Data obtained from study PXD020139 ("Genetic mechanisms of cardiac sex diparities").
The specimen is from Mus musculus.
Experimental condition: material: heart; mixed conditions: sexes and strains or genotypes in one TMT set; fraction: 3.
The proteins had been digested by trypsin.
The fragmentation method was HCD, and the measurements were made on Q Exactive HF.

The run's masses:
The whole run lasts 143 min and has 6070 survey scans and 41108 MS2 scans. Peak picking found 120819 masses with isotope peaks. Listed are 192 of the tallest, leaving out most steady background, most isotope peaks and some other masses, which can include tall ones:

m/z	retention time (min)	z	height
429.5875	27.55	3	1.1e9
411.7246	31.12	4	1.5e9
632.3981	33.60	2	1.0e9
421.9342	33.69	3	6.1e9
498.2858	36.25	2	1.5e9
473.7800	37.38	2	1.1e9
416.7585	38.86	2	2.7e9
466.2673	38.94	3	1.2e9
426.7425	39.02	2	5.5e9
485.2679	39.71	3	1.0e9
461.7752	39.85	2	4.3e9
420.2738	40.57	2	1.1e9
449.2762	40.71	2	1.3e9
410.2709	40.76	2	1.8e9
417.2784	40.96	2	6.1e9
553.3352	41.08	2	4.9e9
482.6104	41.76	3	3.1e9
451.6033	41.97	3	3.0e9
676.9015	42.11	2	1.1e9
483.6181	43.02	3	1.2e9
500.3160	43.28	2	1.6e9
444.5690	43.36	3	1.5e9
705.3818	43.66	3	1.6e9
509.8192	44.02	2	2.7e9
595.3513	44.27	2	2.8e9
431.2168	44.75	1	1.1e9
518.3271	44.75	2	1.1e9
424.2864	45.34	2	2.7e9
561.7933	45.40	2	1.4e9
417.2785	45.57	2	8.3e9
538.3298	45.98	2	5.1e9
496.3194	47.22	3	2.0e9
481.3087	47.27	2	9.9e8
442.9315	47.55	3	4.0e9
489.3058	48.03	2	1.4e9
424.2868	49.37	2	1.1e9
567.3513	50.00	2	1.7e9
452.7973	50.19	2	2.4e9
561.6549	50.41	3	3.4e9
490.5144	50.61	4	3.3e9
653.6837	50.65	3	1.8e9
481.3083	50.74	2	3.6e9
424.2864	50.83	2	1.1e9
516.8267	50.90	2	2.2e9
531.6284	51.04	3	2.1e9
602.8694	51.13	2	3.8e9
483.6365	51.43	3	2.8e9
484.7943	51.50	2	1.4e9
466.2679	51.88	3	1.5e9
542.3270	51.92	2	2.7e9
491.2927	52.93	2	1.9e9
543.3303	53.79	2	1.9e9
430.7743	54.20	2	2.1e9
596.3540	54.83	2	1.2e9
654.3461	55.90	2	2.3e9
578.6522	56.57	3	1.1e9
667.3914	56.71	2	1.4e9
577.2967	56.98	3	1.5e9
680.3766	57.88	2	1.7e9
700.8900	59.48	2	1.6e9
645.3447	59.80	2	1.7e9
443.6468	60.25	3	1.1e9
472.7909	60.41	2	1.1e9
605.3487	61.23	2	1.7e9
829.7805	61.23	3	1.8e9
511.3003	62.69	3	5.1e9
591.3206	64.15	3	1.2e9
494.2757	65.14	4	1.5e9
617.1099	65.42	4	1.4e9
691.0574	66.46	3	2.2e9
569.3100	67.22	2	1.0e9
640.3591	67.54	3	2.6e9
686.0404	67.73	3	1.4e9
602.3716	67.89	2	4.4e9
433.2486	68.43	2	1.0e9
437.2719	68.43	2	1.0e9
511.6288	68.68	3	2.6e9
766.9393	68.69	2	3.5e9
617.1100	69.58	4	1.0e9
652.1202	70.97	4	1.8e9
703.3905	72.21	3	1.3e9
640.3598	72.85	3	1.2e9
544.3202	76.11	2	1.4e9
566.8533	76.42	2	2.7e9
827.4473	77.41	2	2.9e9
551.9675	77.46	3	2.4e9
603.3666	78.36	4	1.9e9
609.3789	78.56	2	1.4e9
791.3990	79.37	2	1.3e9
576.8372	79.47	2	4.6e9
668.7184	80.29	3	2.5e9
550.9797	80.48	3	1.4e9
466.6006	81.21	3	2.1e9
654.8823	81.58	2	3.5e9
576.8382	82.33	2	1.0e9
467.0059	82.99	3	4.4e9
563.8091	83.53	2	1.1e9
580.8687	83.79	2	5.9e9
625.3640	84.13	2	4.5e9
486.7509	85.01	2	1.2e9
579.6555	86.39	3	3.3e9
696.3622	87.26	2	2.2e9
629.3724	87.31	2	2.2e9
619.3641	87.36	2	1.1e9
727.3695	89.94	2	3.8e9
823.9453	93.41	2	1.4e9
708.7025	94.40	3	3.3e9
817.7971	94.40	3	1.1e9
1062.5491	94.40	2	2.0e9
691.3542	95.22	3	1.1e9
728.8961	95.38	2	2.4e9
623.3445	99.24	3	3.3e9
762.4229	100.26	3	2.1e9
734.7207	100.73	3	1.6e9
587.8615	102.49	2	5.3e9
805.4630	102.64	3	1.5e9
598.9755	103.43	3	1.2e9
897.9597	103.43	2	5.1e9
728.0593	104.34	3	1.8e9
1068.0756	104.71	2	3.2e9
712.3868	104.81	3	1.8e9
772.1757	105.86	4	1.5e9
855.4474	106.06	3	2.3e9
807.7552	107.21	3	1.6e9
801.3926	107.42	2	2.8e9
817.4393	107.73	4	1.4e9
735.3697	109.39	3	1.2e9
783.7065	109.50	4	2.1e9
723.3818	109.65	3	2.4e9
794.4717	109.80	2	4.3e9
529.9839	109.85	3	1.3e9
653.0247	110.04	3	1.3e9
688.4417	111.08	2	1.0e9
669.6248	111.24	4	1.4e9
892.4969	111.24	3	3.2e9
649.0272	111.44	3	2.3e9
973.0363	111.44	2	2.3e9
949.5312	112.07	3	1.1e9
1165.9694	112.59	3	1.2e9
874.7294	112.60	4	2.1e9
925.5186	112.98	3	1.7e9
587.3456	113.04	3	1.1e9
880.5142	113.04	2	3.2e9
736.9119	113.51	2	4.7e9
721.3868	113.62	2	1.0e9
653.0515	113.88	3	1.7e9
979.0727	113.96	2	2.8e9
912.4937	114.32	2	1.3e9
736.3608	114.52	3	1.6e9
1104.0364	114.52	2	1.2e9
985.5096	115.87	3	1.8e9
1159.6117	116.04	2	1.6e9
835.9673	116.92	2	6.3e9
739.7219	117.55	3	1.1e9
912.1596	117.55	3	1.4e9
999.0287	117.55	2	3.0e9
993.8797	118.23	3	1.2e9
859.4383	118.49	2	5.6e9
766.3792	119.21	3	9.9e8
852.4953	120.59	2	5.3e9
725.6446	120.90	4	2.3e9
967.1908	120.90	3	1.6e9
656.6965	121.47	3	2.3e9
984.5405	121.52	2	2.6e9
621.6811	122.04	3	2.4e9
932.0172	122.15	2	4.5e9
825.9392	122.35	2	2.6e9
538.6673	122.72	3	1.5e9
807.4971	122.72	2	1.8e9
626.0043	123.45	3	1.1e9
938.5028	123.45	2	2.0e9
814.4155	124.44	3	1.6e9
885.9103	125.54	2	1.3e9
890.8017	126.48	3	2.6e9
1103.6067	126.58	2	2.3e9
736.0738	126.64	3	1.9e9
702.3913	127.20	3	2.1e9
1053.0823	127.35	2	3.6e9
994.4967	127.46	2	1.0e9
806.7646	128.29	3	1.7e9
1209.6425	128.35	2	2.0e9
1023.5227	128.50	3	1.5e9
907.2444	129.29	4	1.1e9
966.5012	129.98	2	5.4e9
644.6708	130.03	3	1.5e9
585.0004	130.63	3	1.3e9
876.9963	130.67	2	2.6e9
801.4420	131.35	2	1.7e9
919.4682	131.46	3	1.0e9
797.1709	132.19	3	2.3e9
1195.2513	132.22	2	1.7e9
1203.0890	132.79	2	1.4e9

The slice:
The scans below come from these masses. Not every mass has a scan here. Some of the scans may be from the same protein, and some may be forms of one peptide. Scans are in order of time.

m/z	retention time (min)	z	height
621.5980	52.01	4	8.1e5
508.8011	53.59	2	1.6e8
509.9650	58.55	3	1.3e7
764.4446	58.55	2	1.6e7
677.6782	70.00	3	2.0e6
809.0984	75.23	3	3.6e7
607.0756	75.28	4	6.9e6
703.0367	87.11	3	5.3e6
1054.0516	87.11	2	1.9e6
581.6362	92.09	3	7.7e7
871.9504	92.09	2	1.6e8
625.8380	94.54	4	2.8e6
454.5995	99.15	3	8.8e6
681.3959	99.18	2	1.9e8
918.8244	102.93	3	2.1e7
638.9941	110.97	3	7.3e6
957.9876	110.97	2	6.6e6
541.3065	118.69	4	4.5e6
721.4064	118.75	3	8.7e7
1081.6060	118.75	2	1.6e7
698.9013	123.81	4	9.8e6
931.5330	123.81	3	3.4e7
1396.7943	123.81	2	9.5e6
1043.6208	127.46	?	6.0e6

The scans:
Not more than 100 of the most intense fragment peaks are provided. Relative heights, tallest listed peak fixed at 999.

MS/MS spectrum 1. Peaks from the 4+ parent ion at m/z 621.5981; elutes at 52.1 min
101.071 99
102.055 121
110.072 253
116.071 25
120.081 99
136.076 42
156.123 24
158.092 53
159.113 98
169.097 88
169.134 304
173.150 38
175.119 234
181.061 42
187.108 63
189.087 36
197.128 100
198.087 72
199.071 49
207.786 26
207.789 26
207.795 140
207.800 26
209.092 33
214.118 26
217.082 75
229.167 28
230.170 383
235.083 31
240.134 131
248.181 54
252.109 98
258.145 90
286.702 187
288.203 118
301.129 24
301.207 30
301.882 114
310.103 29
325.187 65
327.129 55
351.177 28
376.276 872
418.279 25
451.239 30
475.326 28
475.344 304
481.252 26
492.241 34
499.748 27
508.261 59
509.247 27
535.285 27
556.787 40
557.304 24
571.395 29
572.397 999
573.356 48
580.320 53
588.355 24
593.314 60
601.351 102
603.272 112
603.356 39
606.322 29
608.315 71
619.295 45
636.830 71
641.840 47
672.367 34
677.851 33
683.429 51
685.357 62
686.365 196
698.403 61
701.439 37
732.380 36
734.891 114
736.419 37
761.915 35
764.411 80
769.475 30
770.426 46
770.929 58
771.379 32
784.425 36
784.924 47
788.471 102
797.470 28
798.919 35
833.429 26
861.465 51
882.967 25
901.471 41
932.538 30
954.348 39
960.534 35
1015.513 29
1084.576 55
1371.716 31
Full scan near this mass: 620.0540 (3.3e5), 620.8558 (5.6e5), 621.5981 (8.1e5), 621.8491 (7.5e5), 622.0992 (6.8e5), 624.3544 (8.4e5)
What it could be: {"VSAVNHYGK(+229.16)GEPVQSEPVK(+229.16)": "99%"}
Source protein: Titin (Ttn, A2ASS6)
Ion assignments: 572.397 y3 | 376.276 y1 | 230.170 tag ion | 169.134 int PV-CO | 475.344 y2 | 110.072 imm(H) | 686.365 b11^2+ | 286.702 y3^2+ | 240.134 b3-H2O | 102.055 imm(E) | 734.891 b12^2+ | 788.471 y5 | 601.351 int GK(+229.16)GE | 197.128 int PV | 101.071 imm(Q) | 252.109 int NH | 159.113 a2 | 258.145 b3 | 169.097 b2-H2O | 217.082 int SE | 608.315 b6 | 325.187 int PVQ | 187.108 b2 | 580.320 a6 | 683.429 y4-H2O | 199.071 int SE-H2O | 784.924 b13^2+ M+1 | 136.076 imm(Y) | 701.439 y4 | 784.425 b13^2+ | 189.087 int SE-CO | 677.851 b11-NH3^2+ | 771.379 b7 | 1371.716 b11 | 351.177 int VNH | 214.118 int VN | 882.967 b15-H2O^2+ | 301.129 int HY

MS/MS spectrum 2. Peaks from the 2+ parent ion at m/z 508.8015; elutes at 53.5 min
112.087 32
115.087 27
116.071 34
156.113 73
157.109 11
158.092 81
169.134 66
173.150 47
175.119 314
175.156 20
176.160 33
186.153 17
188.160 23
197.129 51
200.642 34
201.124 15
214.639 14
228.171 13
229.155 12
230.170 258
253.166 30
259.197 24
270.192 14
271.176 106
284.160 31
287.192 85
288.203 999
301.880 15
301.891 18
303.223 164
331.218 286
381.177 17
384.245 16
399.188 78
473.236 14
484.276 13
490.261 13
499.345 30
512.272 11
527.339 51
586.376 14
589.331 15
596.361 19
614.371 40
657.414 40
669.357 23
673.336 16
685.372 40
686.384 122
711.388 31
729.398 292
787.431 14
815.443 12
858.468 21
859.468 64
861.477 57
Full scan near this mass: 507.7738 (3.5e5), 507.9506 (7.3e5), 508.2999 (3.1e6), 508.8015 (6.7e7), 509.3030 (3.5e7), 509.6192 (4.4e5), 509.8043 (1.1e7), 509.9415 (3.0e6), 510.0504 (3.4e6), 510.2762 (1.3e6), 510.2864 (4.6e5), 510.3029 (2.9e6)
What it could be: {"(+229.16)-TPVSDLR": "99%"}
Source protein: Titin (Ttn, A2ASS6)
Ion assignments: 288.203 y2 | 175.119 y1 | 729.398 b5 | 331.218 b1 | 230.170 tag ion | 303.223 a1 | 686.384 y6 | 271.176 y2-NH3 | 158.092 y1-NH3 | 399.188 int PVSD | 169.134 int PV-CO | 197.129 int PV | 527.339 b3 | 614.371 b4 | 112.087 imm(R-NH3) | 711.388 b5-H2O | 284.160 int PVS | 499.345 a3 | 669.357 y6-NH3 | 596.361 b4-H2O | 589.331 y5 | 270.192 y2-H2O | 586.376 a4 | 473.236 y4-NH3 | 490.261 y4 | 157.109 y1-H2O | 512.272 int PVSDL

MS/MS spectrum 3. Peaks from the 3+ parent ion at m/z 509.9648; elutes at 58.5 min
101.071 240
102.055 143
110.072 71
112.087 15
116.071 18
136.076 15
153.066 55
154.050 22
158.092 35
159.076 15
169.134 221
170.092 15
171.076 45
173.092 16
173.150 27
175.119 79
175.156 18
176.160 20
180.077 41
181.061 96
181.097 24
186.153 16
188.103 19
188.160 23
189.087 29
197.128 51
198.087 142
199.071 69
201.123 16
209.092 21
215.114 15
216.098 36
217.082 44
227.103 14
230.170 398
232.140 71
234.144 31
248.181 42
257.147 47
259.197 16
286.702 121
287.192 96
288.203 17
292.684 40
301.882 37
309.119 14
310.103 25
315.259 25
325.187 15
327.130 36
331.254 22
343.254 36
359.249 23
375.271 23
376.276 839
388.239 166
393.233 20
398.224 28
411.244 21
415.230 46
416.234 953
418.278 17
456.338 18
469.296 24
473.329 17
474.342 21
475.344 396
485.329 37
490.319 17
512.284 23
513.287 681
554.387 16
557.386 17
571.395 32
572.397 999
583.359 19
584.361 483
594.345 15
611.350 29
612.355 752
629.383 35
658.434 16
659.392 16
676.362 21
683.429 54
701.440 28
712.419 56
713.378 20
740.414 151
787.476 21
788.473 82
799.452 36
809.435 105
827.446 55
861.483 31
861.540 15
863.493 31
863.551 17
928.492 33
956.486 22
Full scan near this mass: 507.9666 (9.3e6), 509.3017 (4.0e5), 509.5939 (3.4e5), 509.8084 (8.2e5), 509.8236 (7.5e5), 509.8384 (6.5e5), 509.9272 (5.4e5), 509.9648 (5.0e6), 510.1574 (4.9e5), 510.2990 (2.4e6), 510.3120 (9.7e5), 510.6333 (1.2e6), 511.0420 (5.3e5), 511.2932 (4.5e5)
Against scan 1, the neutral mass is about 955.49 Da lighter. Shared peaks include scan 1's y1, y2, y3, y3^2+, y4 and y5. Shifted by that mass: that scan's b11 to 416.234 (b2 here).
What it could be: {"(+229.16)-GEPVQSEPVK(+229.16)": "99%"}
Source protein: Titin (Ttn, A2ASS6)
Ion assignments: 572.397 y3 | 416.234 b2 | 376.276 y1 | 612.355 b4 | 513.287 b3 | 584.361 a4 | 230.170 tag ion | 475.344 y2 | 101.071 imm(Q) | 169.134 int PV-CO | 388.239 a2 | 740.414 b5 | 102.055 imm(E) | 198.087 int QS-H2O | 286.702 y3^2+ | 809.435 b6-H2O | 287.192 b1 | 788.473 y5 | 199.071 int SE-H2O | 712.419 a5 | 827.446 b6 | 683.429 y4-H2O | 197.128 int PV | 217.082 int SE | 799.452 a6 | 216.098 int QS | 928.492 a7 | 189.087 int SE-CO | 398.224 b2-H2O | 701.440 y4 | 359.249 y1-NH3 | 956.486 b7 | 209.092 int EP-H2O | 188.103 int QS-CO | 259.197 a1 | 554.387 y3-H2O | 325.187 int PVQ | 594.345 b4-H2O | 227.103 int EP

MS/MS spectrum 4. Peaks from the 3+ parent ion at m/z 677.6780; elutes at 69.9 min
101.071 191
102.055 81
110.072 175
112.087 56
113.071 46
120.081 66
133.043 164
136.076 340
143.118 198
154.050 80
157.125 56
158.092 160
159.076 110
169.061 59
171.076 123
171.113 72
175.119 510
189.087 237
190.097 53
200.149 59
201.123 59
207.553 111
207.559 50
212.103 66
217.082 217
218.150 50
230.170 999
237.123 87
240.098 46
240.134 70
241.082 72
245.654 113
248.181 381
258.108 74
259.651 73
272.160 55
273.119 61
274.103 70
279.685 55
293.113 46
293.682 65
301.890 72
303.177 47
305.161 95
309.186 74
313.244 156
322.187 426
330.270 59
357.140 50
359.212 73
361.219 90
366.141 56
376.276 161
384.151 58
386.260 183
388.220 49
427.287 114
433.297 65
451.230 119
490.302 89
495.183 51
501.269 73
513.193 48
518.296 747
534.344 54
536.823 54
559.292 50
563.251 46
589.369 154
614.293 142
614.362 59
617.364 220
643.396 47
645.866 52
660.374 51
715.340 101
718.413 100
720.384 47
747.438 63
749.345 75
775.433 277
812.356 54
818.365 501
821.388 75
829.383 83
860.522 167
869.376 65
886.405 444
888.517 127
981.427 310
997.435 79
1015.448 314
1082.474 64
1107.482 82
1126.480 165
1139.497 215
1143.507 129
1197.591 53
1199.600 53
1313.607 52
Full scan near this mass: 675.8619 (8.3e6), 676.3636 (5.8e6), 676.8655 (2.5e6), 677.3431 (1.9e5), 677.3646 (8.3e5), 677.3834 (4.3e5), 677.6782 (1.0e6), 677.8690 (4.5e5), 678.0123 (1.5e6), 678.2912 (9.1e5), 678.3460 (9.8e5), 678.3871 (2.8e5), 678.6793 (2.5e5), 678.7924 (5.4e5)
What it could be: {"C(+57.02)K(+229.16)VTGLQEGNTYEFR": "99%"}
Source protein: Titin (Ttn, A2ASS6)
Ion assignments: 230.170 tag ion | 518.296 b2 | 175.119 y1 | 886.405 y7 | 322.187 y2 | 136.076 imm(Y) | 1015.448 y8 | 775.433 b5 | 617.364 b3 | 143.118 int GL-CO | 101.071 imm(Q) | 860.522 a6 | 1126.480 y9-NH3 | 133.043 a1 | 158.092 y1-NH3 | 589.369 a3 | 614.293 y4 | 1143.507 y9 | 888.517 b6 | 451.230 y3 | 159.076 int TG | 715.340 y5 | 718.413 b4 | 305.161 y2-NH3 | 490.302 a2 | 829.383 y6 | 102.055 imm(E) | 997.435 y8-H2O | 309.186 b3^2+ | 258.108 int QE | 501.269 b2-NH3 | 259.651 b2^2+ | 171.113 int GL | 120.081 imm(F) | 869.376 y7-NH3 | 747.438 a5 | 273.119 int GNT | 201.123 int VT | 112.087 imm(R-NH3) | 272.160 int TGL | 812.356 y6-NH3 | 1313.607 y11 | 388.220 b5^2+ | 563.251 y9-H2O^2+ | 240.098 int QE-H2O | 293.113 int YE

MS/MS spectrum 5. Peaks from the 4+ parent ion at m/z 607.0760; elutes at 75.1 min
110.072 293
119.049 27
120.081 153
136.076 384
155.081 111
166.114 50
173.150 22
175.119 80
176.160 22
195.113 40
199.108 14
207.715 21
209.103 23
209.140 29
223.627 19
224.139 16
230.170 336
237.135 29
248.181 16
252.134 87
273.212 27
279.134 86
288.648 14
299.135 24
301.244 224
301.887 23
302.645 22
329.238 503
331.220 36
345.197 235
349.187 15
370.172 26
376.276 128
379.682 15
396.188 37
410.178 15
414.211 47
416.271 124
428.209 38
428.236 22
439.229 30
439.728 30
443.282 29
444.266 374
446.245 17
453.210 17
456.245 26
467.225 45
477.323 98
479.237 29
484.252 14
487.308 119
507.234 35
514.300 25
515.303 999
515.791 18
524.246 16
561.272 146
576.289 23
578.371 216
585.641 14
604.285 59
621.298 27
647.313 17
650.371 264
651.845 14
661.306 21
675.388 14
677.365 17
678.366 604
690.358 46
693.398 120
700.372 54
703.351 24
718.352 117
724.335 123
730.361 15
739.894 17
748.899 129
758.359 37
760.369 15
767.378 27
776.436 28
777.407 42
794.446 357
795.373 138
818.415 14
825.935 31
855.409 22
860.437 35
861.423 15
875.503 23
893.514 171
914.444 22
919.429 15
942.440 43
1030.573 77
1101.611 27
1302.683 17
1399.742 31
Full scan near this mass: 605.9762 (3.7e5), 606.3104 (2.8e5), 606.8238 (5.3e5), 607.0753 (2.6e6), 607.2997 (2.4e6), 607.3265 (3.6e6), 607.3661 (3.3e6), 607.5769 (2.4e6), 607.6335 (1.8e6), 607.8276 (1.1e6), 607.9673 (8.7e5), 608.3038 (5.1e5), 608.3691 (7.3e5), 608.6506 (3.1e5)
What it could be: {"(+229.16)-DVAYPPGPPSNAHVTDTTK(+229.16)": "99%"}
Source protein: Titin (Ttn, A2ASS6)
Ion assignments: 515.303 b3 | 678.366 b4 | 136.076 imm(Y) | 444.266 b2 | 794.446 y5 | 230.170 tag ion | 110.072 imm(H) | 650.371 a4 | 345.197 b1 | 578.371 y3 | 893.514 y6 | 748.899 y12^2+ | 376.276 y1 | 416.271 a2 | 693.398 y4 | 487.308 a3 | 155.081 int PG | 477.323 y2 | 252.134 int PPG | 1030.573 y7 | 604.285 int PPSNAH | 700.372 y11^2+ | 467.225 int PPSNA | 777.407 y13^2+ | 195.113 int PP | 396.188 int PPSN | 507.234 int PSNAH | 825.935 y14^2+ | 1399.742 y11 | 209.140 int HV-CO | 237.135 int HV | 776.436 y5-H2O | 1101.611 y8 | 370.172 int PSNA | 299.135 int PSN | 875.503 y6-H2O | 209.103 int AH | 515.791 y7^2+ | 739.894 y12-H2O^2+ | 1302.683 y10 | 453.210 int HVTD | 410.178 int SNAH | 349.187 int PPGP | 675.388 y4-H2O | 651.845 y10^2+

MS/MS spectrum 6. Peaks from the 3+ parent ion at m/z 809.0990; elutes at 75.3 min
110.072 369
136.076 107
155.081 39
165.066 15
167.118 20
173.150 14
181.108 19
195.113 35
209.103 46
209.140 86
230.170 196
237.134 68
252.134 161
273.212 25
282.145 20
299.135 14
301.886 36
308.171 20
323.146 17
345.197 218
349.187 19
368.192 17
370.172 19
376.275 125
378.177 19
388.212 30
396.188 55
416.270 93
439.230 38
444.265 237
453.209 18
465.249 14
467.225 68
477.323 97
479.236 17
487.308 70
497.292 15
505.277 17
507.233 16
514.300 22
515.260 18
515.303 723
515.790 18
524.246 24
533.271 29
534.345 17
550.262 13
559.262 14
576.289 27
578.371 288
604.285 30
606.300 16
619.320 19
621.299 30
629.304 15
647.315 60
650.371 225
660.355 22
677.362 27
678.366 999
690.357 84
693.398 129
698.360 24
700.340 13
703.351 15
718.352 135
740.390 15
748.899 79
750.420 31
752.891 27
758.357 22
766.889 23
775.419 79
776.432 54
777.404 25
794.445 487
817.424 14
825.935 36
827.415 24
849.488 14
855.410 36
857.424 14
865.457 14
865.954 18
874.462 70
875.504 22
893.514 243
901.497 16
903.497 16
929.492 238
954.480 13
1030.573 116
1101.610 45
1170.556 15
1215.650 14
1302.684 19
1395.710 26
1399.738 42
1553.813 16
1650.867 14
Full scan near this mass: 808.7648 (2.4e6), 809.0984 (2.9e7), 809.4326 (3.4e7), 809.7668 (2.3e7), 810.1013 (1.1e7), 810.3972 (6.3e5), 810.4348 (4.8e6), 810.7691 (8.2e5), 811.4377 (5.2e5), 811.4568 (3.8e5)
The same neutral mass as scan 5, in a different charge state and at about the same time. The peaks in common include scan 5's y7, y7^2+, y8, y10, y11, y12^2+, y13^2+ and y14^2+.
What it could be: {"(+229.16)-DVAYPPGPPSNAHVTDTTK(+229.16)": "99%"}
Source protein: Titin (Ttn, A2ASS6)
Ion assignments: 678.366 b4 | 515.303 b3 | 794.445 y5 | 110.072 imm(H) | 578.371 y3 | 893.514 y6 | 929.492 b7 | 444.265 b2 | 650.371 a4 | 345.197 b1 | 230.170 tag ion | 252.134 int PPG | 693.398 y4 | 376.275 y1 | 1030.573 y7 | 136.076 imm(Y) | 477.323 y2 | 416.270 a2 | 209.140 int HV-CO | 775.419 b5 | 748.899 y12^2+ | 487.308 a3 | 874.462 y15^2+ | 467.225 int PPSNA | 237.134 int HV | 396.188 int PPSN | 776.432 y5-H2O | 209.103 int AH | 1101.610 y8 | 1399.738 y11 | 155.081 int PG | 825.935 y14^2+ | 195.113 int PP | 604.285 int PPSNAH | 533.271 int PPGPPS | 1395.710 b12 | 777.404 y13^2+ | 766.889 b13^2+ | 875.504 y6-H2O | 660.355 b4-H2O | 282.145 int PPS | 308.171 int AHV | 167.118 int PP-CO | 349.187 int PPGP | 1302.684 y10 | 181.108 int AH-CO | 370.172 int PSNA | 453.209 int HVTD | 515.790 y7^2+ | 865.954 y15-NH3^2+ | 323.146 int NAH | 901.497 a7 | 606.300 int PSNAHV | 507.233 int PSNAH | 1553.813 y13 | 497.292 b3-H2O | 740.390 y12-NH3^2+ | 1215.650 y9 | 1650.867 y14 | 299.135 int PSN | 817.424 y14-NH3^2+ | 865.457 y15-H2O^2+ | 550.262 int PGPPSN

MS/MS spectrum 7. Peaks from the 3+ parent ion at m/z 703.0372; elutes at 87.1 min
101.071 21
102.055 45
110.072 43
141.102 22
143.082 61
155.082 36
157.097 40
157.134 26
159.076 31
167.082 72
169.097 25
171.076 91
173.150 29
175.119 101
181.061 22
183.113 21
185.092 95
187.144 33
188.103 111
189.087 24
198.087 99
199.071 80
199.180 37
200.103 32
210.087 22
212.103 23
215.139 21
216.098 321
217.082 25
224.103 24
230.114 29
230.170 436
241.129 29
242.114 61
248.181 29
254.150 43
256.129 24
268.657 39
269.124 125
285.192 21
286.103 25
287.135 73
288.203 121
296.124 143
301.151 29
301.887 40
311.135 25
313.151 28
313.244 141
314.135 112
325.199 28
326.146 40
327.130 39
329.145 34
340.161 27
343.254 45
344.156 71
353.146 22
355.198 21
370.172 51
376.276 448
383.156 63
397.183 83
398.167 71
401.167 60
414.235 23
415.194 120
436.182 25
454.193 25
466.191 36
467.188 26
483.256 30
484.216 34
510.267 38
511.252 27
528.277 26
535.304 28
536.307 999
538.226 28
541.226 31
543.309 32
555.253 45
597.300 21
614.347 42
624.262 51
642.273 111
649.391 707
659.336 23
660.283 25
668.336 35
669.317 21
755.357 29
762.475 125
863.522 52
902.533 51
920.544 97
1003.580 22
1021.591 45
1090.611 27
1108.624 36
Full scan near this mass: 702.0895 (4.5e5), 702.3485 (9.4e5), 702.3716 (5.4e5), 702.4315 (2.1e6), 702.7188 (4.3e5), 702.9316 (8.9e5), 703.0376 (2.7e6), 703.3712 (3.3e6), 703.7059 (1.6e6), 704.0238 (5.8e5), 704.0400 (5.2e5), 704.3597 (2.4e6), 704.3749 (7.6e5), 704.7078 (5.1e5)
What it could be: {"NTAGAISAPSESTGTIIC(+57.02)K(+229.16)": "99%"}
Source protein: Titin (Ttn, A2ASS6)
Ion assignments: 536.307 y2 | 649.391 y3 | 376.276 y1 | 230.170 tag ion | 216.098 b2 | 296.124 int PSE-H2O | 269.124 b3-H2O | 762.475 y4 | 415.194 b5 | 314.135 int PSE | 188.103 a2 | 198.087 b2-H2O | 920.544 y6 | 185.092 int PS | 171.076 int ST-H2O | 397.183 b5-H2O | 199.071 b2-NH3 | 287.135 b3 | 167.082 int PS-H2O | 398.167 b5-NH3 | 344.156 b4 | 401.167 int PSES | 863.522 y5 | 902.533 y6-H2O | 102.055 imm(E) | 1021.591 y7 | 157.097 int PS-CO | 326.146 b4-H2O | 327.130 b4-NH3 | 268.657 y2^2+ | 510.267 b6-H2O | 1108.624 y8 | 668.336 b8-H2O | 187.144 int TI-CO | 200.103 int AGA | 159.076 int SA | 230.114 int TAG | 301.151 int TAGA | 325.199 y3^2+ | 1090.611 y8-H2O | 511.252 b6-NH3 | 528.277 b6 | 217.082 int SE | 169.097 int AP | 189.087 int ST | 256.129 int SAP | 212.103 int TAG-H2O | 141.102 int AP-CO | 1003.580 y7-H2O | 215.139 int TI | 597.300 b7-H2O | 669.317 b8-NH3

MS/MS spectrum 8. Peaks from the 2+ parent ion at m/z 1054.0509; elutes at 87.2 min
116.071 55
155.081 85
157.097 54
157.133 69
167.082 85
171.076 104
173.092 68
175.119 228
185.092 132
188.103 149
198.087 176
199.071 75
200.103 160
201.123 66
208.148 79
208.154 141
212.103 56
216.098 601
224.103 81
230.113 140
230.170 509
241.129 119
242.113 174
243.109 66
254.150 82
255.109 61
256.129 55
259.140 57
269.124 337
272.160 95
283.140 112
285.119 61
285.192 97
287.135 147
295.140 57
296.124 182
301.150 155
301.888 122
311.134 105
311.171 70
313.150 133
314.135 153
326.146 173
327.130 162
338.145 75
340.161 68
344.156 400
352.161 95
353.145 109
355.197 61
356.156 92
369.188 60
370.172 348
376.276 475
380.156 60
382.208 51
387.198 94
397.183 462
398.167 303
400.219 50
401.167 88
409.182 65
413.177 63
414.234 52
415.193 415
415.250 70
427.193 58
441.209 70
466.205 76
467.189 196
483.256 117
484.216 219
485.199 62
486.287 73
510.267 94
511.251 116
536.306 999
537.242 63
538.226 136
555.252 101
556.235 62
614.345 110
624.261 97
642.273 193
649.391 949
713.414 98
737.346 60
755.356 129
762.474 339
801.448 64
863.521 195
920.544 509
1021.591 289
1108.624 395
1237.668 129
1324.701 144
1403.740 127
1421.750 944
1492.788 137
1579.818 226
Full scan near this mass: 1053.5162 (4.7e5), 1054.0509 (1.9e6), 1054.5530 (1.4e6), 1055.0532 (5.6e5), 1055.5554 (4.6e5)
Same neutral mass as scan 7, at another charge and at about the same time. Shared peaks include scan 7's y1, y2, y3, y4, y5, y6, y7 and y8.
What it could be: {"NTAGAISAPSESTGTIIC(+57.02)K(+229.16)": "99%"}
Source protein: Titin (Ttn, A2ASS6)
Ion assignments: 536.306 y2 | 649.391 y3 | 1421.750 y11 | 216.098 b2 | 230.170 tag ion | 920.544 y6 | 376.276 y1 | 397.183 b5-H2O | 415.193 b5 | 344.156 b4 | 1108.624 y8 | 762.474 y4 | 269.124 b3-H2O | 398.167 b5-NH3 | 1021.591 y7 | 1579.818 y13 | 863.521 y5 | 296.124 int PSE-H2O | 198.087 b2-H2O | 326.146 b4-H2O | 327.130 b4-NH3 | 200.103 int AGA | 301.150 int TAGA | 314.135 int PSE | 188.103 a2 | 287.135 b3 | 1324.701 y10 | 230.113 int TAG | 1492.788 y12 | 185.092 int PS | 1237.668 y9 | 1403.740 y11-H2O | 511.251 b6-NH3 | 272.160 int AIS | 510.267 b6-H2O | 387.198 a5 | 401.167 int PSES | 155.081 int TA-H2O | 167.082 int PS-H2O | 254.150 int AIS-H2O | 199.071 b2-NH3 | 173.092 int TA | 201.123 int IS | 259.140 a3 | 212.103 int TAG-H2O | 256.129 int SAP | 157.097 int PS-CO

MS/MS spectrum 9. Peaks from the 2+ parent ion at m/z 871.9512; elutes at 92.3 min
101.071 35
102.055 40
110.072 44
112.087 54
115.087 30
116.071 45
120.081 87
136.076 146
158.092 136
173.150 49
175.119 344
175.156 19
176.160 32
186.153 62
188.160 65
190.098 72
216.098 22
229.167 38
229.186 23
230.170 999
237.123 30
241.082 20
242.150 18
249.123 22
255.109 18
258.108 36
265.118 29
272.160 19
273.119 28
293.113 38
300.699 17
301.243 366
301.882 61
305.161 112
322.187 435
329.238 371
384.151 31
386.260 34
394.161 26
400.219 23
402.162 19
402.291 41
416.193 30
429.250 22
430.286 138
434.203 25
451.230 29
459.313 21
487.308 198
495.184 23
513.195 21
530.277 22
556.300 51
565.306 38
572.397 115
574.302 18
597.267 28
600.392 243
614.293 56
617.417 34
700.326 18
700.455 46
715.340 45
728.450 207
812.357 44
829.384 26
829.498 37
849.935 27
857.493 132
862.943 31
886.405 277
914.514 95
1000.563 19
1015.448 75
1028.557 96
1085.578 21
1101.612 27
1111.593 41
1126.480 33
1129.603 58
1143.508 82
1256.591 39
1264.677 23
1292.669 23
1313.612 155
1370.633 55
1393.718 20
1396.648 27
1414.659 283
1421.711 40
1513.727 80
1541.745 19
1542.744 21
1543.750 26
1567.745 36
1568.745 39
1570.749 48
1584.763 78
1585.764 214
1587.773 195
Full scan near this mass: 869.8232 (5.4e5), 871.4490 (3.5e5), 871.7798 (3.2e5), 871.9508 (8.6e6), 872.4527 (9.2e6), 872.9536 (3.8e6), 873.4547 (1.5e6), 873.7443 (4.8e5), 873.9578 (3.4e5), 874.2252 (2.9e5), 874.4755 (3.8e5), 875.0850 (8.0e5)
Compared with scan 4, the neutral mass is about 288.12 Da lighter. The peaks in common include scan 4's y3, y4, y5, y6, y7, y8, y9 and y11. Moved by the same mass: scan 4's b3 to 329.238 (b1 here), b4 to 430.286 (b2 here), b5 to 487.308 (b3 here), b6 to 600.392 (b4 here).
What it could be: {"(+229.16)-VTGLQEGNTYEFR": "99%"}
Source protein: Titin (Ttn, A2ASS6)
Ion assignments: 230.170 tag ion | 322.187 y2 | 329.238 b1 | 301.243 a1 | 175.119 y1 | 1414.659 y12 | 886.405 y7 | 600.392 b4 | 728.450 b5 | 487.308 b3 | 1313.612 y11 | 136.076 imm(Y) | 430.286 b2 | 158.092 y1-NH3 | 857.493 b6 | 572.397 a4 | 305.161 y2-NH3 | 1028.557 b8 | 914.514 b7 | 120.081 imm(F) | 1143.508 y9 | 1015.448 y8 | 1129.603 b9 | 614.293 y4 | 112.087 imm(R-NH3) | 700.455 a5 | 715.340 y5 | 812.357 y6-NH3 | 402.291 a2 | 1111.593 b9-H2O | 1421.711 b11 | 102.055 imm(E) | 1256.591 y10 | 293.113 int YE | 829.498 a6 | 258.108 int QE | 101.071 imm(Q) | 1126.480 y9-NH3 | 862.943 precursor-H2O^2+ | 237.123 int TY-CO | 451.230 y3 | 265.118 int TY | 273.119 int GNT | 597.267 y4-NH3 | 1396.648 y12-H2O | 1101.612 a9 | 829.384 y6 | 394.161 int TYE | 434.203 y3-NH3 | 1292.669 b10 | 400.219 int TGLQ | 1264.677 a10 | 216.098 int NT | 459.313 a3 | 1393.718 a11 | 402.162 int EGNT | 1000.563 a8 | 272.160 int TGL | 242.150 int LQ | 255.109 int GNT-H2O

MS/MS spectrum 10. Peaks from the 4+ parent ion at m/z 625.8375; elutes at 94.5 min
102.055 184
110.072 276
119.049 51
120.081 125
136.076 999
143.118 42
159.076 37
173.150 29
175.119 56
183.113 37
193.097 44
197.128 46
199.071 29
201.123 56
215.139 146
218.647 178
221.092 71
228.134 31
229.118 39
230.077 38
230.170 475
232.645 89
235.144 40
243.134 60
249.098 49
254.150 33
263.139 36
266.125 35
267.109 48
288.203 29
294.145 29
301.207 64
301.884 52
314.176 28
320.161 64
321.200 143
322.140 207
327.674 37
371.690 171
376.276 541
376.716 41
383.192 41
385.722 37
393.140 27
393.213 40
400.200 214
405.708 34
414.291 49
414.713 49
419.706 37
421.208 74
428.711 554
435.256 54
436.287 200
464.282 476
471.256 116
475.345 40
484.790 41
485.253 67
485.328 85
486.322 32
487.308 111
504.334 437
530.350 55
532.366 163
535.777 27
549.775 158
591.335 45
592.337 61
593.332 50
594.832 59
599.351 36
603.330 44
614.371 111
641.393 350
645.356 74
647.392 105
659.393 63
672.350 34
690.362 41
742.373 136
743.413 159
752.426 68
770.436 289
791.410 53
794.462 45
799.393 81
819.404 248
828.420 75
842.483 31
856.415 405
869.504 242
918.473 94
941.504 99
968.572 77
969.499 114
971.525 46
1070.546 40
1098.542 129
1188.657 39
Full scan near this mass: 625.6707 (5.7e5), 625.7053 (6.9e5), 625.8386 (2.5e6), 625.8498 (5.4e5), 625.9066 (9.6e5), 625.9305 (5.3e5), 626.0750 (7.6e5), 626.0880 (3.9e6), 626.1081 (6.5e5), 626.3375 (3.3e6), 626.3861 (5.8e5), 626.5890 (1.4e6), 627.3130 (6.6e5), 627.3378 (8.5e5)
What it could be: {"(+229.16)-PHYDGGLEITGYVVEHQK(+229.16)": "99%"}
Source protein: Titin (Ttn, A2ASS6)
Ion assignments: 136.076 imm(Y) | 428.711 b6^2+ | 376.276 y1 | 464.282 b2 | 230.170 tag ion | 504.334 y2 | 856.415 b6 | 641.393 y3 | 770.436 y4 | 110.072 imm(H) | 869.504 y5 | 400.200 b5^2+ | 322.140 int TGY | 436.287 a2 | 102.055 imm(E) | 371.690 b4^2+ | 549.775 b8^2+ | 215.139 int IT | 321.200 y3^2+ | 742.373 b4 | 1098.542 b8 | 969.499 b7 | 487.308 y2-NH3 | 941.504 a7 | 232.645 b2^2+ | 799.393 b5 | 968.572 y6 | 828.420 a6 | 421.208 int TGYV | 645.356 y9^2+ | 221.092 int GY | 752.426 y4-H2O | 485.253 b7^2+ | 320.161 int GYV | 243.134 int LE | 594.832 y8^2+ | 201.123 int VE-CO | 435.256 y5^2+ | 249.098 int EH-H2O | 267.109 int EH | 197.128 int IT-H2O | 193.097 int GY-CO | 484.790 y6^2+ | 376.716 y4-H2O^2+ | 235.144 int YV-CO | 1070.546 a8 | 1188.657 y8 | 229.118 int VE | 230.077 int DGG | 159.076 int TG | 419.706 b6-H2O^2+ | 385.722 y4^2+ | 263.139 int YV | 599.351 a3 | 266.125 int HQ | 486.322 y2-H2O | 228.134 int GGL | 314.176 b3^2+ | 393.140 int YDGG

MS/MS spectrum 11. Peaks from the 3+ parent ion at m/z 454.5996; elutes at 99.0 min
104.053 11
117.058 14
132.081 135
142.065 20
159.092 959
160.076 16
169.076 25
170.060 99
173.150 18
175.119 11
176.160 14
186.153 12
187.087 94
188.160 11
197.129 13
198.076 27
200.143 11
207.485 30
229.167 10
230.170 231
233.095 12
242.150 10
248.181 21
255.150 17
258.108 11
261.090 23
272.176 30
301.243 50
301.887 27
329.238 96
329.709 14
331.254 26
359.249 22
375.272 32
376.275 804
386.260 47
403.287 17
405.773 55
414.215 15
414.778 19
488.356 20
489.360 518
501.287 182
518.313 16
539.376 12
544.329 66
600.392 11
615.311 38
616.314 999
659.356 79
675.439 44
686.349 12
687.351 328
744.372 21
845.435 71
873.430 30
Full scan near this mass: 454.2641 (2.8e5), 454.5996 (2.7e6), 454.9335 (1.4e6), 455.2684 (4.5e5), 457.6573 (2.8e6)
What it could be: {"(+229.16)-VGDDAWIK(+229.16)": "99%"}
Source protein: Titin (Ttn, A2ASS6)
Ion assignments: 616.314 b4 | 159.092 imm(W) | 376.275 y1 | 489.360 y2 | 687.351 b5 | 230.170 tag ion | 501.287 b3 | 329.238 b1 | 659.356 a5 | 845.435 a6 | 301.243 a1 | 386.260 b2 | 675.439 y3 | 873.430 b6 | 359.249 y1-NH3 | 329.709 y3-NH3^2+

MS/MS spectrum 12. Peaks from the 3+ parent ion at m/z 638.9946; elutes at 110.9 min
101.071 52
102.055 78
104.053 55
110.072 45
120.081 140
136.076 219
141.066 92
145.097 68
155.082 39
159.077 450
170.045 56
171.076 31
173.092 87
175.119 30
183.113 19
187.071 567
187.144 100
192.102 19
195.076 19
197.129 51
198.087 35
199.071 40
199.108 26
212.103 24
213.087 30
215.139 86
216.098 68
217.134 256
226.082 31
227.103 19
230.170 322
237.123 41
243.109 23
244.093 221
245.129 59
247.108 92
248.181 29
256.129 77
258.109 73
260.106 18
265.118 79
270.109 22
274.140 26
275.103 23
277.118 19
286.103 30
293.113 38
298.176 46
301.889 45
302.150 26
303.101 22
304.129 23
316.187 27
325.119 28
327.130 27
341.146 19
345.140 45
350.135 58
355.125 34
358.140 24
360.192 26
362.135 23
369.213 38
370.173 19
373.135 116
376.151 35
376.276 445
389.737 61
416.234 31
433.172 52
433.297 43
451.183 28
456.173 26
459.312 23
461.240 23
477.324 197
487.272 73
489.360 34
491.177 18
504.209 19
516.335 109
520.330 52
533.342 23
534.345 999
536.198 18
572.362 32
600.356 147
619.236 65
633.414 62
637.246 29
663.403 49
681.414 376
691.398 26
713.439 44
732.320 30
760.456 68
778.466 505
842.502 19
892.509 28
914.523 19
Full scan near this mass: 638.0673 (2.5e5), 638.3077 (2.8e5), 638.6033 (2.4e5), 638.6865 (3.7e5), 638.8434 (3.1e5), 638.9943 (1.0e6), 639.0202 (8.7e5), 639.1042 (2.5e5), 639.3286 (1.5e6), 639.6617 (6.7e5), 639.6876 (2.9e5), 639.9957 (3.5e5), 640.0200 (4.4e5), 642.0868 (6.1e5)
What it could be: {"DAGEYTITATNPFGTK(+229.16)": "99%"}
Source protein: Titin (Ttn, A2ASS6)
Ion assignments: 534.345 y3 | 187.071 b2 | 778.466 y5 | 159.077 a2 | 376.276 y1 | 681.414 y4 | 230.170 tag ion | 217.134 int PF-CO | 244.093 b3 | 136.076 imm(Y) | 477.324 y2 | 120.081 imm(F) | 373.135 b4 | 516.335 y3-H2O | 187.144 int TI-CO | 247.108 int YT-H2O | 173.092 int TA | 215.139 int TI | 265.118 int YT | 102.055 imm(E) | 256.129 int TAT-H2O | 258.109 int AGE | 760.456 y5-H2O | 216.098 a3 | 145.097 int TA-CO | 619.236 b6-H2O | 389.737 y5^2+ | 245.129 int PF | 350.135 int GEY | 197.129 int TI-H2O | 663.403 y4-H2O | 298.176 int TIT-H2O | 345.140 a4 | 237.123 int YT-CO | 155.082 int TA-H2O | 293.113 int EY | 355.125 b4-H2O | 226.082 b3-H2O | 732.320 b7-H2O | 637.246 b6 | 892.509 y6 | 451.183 int GEYT | 316.187 int TIT | 302.150 int PFG | 274.140 int TAT | 212.103 int NP | 275.103 int EY-H2O | 459.312 y2-H2O | 536.198 b5

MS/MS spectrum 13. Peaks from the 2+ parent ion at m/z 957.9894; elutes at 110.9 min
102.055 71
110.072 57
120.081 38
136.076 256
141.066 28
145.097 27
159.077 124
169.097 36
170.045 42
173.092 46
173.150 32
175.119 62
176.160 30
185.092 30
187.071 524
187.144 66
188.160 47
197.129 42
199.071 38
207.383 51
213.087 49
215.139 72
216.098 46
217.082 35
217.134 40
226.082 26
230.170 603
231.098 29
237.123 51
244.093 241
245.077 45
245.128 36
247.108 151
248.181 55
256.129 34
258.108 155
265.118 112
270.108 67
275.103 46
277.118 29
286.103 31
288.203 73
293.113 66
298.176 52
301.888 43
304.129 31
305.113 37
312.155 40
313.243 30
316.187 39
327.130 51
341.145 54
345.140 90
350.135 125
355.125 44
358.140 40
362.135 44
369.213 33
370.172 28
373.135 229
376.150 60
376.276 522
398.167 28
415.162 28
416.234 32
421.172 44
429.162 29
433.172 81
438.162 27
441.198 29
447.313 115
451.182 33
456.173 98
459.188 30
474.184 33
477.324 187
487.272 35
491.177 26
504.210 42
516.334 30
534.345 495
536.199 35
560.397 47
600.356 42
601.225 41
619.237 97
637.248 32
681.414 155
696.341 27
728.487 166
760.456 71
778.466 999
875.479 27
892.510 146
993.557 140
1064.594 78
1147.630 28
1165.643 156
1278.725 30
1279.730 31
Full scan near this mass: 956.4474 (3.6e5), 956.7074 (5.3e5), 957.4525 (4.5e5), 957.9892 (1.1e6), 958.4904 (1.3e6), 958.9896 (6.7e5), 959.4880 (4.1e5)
The same neutral mass as scan 12, at another charge and at about the same time. Shared peaks include that scan's b5, b6, y1, y2, y3, y4, y5 and y6.
What it could be: {"DAGEYTITATNPFGTK(+229.16)": "99%"}
Source protein: Titin (Ttn, A2ASS6)
Ion assignments: 778.466 y5 | 230.170 tag ion | 187.071 b2 | 376.276 y1 | 534.345 y3 | 136.076 imm(Y) | 244.093 b3 | 373.135 b4 | 477.324 y2 | 1165.643 y9 | 681.414 y4 | 258.108 int AGE | 247.108 int YT-H2O | 892.510 y6 | 993.557 y7 | 350.135 int GEY | 159.077 a2 | 265.118 int YT | 619.237 b6-H2O | 345.140 a4 | 1064.594 y8 | 215.139 int TI | 760.456 y5-H2O | 102.055 imm(E) | 293.113 int EY | 187.144 int TI-CO | 298.176 int TIT-H2O | 237.123 int YT-CO | 173.092 int TA | 275.103 int EY-H2O | 216.098 a3 | 421.172 int AGEY | 355.125 b4-H2O | 197.129 int TI-H2O | 217.134 int PF-CO | 316.187 int TIT | 120.081 imm(F) | 245.128 int PF | 536.199 b5 | 451.182 int GEYT | 637.248 b6 | 1279.730 y10 M+1 | 1278.725 y10 | 516.334 y3-H2O | 1147.630 y9-H2O | 145.097 int TA-CO | 875.479 y6-NH3 | 226.082 b3-H2O

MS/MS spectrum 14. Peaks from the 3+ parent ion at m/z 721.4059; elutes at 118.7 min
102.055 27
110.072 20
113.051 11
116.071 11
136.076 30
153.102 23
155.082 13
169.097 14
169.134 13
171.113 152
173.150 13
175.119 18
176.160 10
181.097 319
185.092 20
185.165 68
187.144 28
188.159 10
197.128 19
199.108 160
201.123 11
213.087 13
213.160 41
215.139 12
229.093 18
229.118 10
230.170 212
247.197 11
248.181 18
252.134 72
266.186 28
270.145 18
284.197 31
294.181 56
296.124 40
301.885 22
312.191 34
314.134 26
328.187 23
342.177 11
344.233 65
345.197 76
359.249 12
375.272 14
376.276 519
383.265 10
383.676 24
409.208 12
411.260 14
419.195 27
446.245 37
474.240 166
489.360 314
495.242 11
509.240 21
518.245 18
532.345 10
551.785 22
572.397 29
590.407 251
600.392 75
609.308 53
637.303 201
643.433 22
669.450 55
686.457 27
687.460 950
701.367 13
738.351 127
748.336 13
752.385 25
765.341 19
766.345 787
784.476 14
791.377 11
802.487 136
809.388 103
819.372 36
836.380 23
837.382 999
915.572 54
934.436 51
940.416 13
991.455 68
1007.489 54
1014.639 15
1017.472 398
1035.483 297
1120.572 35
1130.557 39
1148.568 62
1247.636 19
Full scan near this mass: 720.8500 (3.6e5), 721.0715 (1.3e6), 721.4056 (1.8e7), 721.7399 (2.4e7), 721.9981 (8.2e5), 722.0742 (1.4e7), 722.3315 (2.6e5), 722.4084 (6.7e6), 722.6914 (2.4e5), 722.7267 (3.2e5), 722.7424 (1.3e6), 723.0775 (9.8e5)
What it could be: {"(+229.16)-DEYEAPTIVLDPTIK(+229.16)": "99%"}
Source protein: Titin (Ttn, A2ASS6)
Ion assignments: 837.382 b5 | 687.460 y4 | 766.345 b4 | 376.276 y1 | 1017.472 b7-H2O | 181.097 int PT-H2O | 489.360 y2 | 1035.483 b7 | 590.407 y3 | 230.170 tag ion | 637.303 b3 | 474.240 b2 | 199.108 int PT | 171.113 int PT-CO | 802.487 y5 | 738.351 a4 | 809.388 a5 | 345.197 b1 | 252.134 int APT-H2O | 185.165 int IV-CO | 344.233 y4^2+ | 1148.568 b8 | 294.181 int PTI-H2O | 669.450 y4-H2O | 1007.489 a7 | 915.572 y6 | 609.308 a3 | 934.436 b6 | 213.160 int IV | 296.124 int DPT-H2O | 1130.557 b8-H2O | 446.245 a2 | 819.372 b5-H2O | 1120.572 a8 | 312.191 int PTI | 136.076 imm(Y) | 572.397 y3-H2O | 187.144 int TI-CO | 102.055 imm(E) | 314.134 int DPT | 328.187 int VLD | 185.092 int DP-CO | 1247.636 b9 | 197.128 int TI-H2O | 270.145 int APT | 1014.639 y7 | 784.476 y5-H2O | 169.097 int AP | 411.260 int PTIV | 213.087 int DP | 748.336 b4-H2O | 215.139 int TI | 359.249 y1-NH3 | 201.123 int LD-CO | 229.118 int LD

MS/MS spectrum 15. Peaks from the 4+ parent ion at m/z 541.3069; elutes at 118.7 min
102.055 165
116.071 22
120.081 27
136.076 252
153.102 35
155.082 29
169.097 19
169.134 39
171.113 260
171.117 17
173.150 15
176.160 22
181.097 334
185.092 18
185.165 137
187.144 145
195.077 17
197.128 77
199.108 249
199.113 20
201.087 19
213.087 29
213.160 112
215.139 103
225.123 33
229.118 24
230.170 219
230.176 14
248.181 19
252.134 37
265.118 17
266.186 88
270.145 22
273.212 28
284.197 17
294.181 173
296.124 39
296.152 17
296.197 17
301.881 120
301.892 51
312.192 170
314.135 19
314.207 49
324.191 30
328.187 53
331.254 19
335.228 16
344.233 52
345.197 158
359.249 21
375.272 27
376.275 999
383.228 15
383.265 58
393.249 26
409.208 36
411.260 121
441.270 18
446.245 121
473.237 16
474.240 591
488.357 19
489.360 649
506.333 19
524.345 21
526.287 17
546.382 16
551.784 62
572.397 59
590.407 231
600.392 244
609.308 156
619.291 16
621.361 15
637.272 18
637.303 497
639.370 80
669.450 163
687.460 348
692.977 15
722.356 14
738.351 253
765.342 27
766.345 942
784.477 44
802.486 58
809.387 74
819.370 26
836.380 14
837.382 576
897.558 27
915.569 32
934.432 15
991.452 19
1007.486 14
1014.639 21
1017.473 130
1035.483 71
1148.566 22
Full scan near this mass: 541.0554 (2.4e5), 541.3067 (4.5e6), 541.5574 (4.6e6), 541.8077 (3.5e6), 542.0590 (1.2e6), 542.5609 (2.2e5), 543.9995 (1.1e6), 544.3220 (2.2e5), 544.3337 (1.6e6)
The same neutral mass as scan 14, in a different charge state and at about the same time. Recurring here: scan 14's y1, y2, y3, y4, y4^2+, y5, y6 and y7.
What it could be: {"(+229.16)-DEYEAPTIVLDPTIK(+229.16)": "99%"}
Source protein: Titin (Ttn, A2ASS6)
Ion assignments: 376.275 y1 | 766.345 b4 | 489.360 y2 | 474.240 b2 | 837.382 b5 | 637.303 b3 | 687.460 y4 | 181.097 int PT-H2O | 171.113 int PT-CO | 738.351 a4 | 136.076 imm(Y) | 199.108 int PT | 590.407 y3 | 230.170 tag ion | 294.181 int PTI-H2O | 312.192 int PTI | 102.055 imm(E) | 669.450 y4-H2O | 345.197 b1 | 609.308 a3 | 187.144 int TI-CO | 185.165 int IV-CO | 1017.473 b7-H2O | 446.245 a2 | 411.260 int PTIV | 213.160 int IV | 215.139 int TI | 639.370 int PTIVLD | 197.128 int TI-H2O | 809.387 a5 | 1035.483 b7 | 572.397 y3-H2O | 802.486 y5 | 328.187 int VLD | 344.233 y4^2+ | 314.207 int TIV | 784.477 y5-H2O | 296.124 int DPT-H2O | 252.134 int APT-H2O | 915.569 y6 | 213.087 int DP | 897.558 y6-H2O | 819.370 b5-H2O | 229.118 int LD | 270.145 int APT | 1148.566 b8 | 359.249 y1-NH3 | 1014.639 y7 | 524.345 int PTIVL | 314.135 int DPT | 169.097 int AP | 201.087 int EA | 441.270 int IVLD | 185.092 int DP-CO | 296.197 int TIV-H2O | 335.228 y4-H2O^2+ | 619.291 b3-H2O | 383.228 int APTI | 934.432 b6 | 1007.486 a7

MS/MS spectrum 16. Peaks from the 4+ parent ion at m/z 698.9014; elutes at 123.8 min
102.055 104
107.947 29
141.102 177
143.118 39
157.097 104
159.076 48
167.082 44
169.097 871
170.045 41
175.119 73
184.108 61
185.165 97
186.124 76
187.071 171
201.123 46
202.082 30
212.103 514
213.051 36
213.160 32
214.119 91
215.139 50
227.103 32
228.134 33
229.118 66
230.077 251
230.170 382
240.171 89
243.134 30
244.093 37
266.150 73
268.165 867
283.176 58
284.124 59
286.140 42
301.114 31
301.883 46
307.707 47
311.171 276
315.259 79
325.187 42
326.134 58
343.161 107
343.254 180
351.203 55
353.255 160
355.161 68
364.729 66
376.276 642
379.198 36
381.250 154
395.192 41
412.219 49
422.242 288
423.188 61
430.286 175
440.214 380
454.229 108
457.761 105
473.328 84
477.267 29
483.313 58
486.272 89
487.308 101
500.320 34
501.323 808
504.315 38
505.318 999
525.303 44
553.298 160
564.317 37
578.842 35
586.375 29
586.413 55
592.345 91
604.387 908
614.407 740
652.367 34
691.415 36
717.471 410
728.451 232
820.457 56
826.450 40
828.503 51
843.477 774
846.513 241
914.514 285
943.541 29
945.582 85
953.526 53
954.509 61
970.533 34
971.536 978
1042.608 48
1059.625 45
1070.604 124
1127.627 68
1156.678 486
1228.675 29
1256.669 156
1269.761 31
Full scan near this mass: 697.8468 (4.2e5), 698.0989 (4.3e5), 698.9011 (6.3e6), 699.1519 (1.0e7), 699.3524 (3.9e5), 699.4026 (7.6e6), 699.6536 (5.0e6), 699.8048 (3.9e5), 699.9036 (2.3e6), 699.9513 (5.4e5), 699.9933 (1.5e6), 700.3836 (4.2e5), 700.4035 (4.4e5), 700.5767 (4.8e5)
What it could be: {"(+229.16)-ISAINDAGVGEPAVIPNVEIVEK(+229.16)": "99%"}
Source protein: Titin (Ttn, A2ASS6)
Ion assignments: 505.318 y2 | 971.536 b8 | 604.387 y3 | 169.097 int PA | 268.165 int PAV | 501.323 b3 | 843.477 b6 | 614.407 b4 | 376.276 y1 | 212.103 int PN | 1156.678 y8 | 717.471 y4 | 230.170 tag ion | 440.214 int PNVE | 914.514 b7 | 311.171 int PNV | 230.077 int ND | 846.513 y5 | 728.451 b5 | 343.254 b1 | 141.102 int PA-CO | 430.286 b2 | 187.071 int DA | 553.298 int PNVEI | 1256.669 b11 | 381.250 int PAVI | 1070.604 b9 | 343.161 int IND | 102.055 imm(E) | 157.097 int GV | 487.308 y2-H2O | 185.165 int VI-CO | 592.345 int PAVIPN | 214.119 int NV | 945.582 y6 | 473.328 a3 | 315.259 a1 | 186.124 int NV-CO | 355.161 int GEPA | 1127.627 b10 | 229.118 int VE | 184.108 int PN-CO | 954.509 b8-NH3 | 284.124 int GEP | 483.313 b3-H2O | 586.413 a4 | 953.526 b8-H2O | 828.503 y5-H2O | 215.139 int EI-CO | 159.076 int SA | 1042.608 y7-NH3 | 201.123 int VE-CO | 1059.625 y7 | 325.187 int IPN | 286.140 int VGE | 826.450 b6-NH3 | 244.093 int DAG | 578.842 y8^2+ | 652.367 int PNVEIV | 228.134 int IN | 227.103 int EP | 213.160 int VI | 1269.761 y9 | 301.114 int NDA | 243.134 int EI | 202.082 int ND-CO | 586.375 y3-H2O | 943.541 a8 | 1228.675 a11

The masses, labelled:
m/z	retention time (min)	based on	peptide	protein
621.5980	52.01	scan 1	VSAVNHYGK(+229.16)GEPVQSEPVK(+229.16)	Ttn
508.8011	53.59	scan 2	(+229.16)-TPVSDLR	Ttn
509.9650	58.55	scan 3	(+229.16)-GEPVQSEPVK(+229.16)	Ttn
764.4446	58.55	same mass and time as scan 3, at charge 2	(+229.16)-GEPVQSEPVK(+229.16)	Ttn
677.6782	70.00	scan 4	C(+57.02)K(+229.16)VTGLQEGNTYEFR	Ttn
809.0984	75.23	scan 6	(+229.16)-DVAYPPGPPSNAHVTDTTK(+229.16)	Ttn
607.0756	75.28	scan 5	(+229.16)-DVAYPPGPPSNAHVTDTTK(+229.16)	Ttn
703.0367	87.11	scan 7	NTAGAISAPSESTGTIIC(+57.02)K(+229.16)	Ttn
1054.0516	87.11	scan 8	NTAGAISAPSESTGTIIC(+57.02)K(+229.16)	Ttn
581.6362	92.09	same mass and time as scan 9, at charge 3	(+229.16)-VTGLQEGNTYEFR	Ttn
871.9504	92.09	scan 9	(+229.16)-VTGLQEGNTYEFR	Ttn
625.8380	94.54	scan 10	(+229.16)-PHYDGGLEITGYVVEHQK(+229.16)	Ttn
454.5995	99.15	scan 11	(+229.16)-VGDDAWIK(+229.16)	Ttn
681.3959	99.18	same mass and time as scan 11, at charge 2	(+229.16)-VGDDAWIK(+229.16)	Ttn
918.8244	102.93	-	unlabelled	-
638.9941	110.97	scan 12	DAGEYTITATNPFGTK(+229.16)	Ttn
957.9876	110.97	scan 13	DAGEYTITATNPFGTK(+229.16)	Ttn
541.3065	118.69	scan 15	(+229.16)-DEYEAPTIVLDPTIK(+229.16)	Ttn
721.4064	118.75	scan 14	(+229.16)-DEYEAPTIVLDPTIK(+229.16)	Ttn
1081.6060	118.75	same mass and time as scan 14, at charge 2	(+229.16)-DEYEAPTIVLDPTIK(+229.16)	Ttn
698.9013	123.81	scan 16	(+229.16)-ISAINDAGVGEPAVIPNVEIVEK(+229.16)	Ttn
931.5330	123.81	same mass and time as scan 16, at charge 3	(+229.16)-ISAINDAGVGEPAVIPNVEIVEK(+229.16)	Ttn
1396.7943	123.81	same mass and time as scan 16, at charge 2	(+229.16)-ISAINDAGVGEPAVIPNVEIVEK(+229.16)	Ttn
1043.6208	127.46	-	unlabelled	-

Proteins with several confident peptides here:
- Scans 1, 2, 3, 4, 5, 6, 7, 8, 9, 10, 11, 12, 13, 14, 15 and 16: 12 peptides of Titin (Ttn, A2ASS6). These scans cover residues 22141-22174, 22235-22250, 22335-22353, 22413-22434, 22457-22475, 22485-22510 and 22537-22559 of its 35213 residues.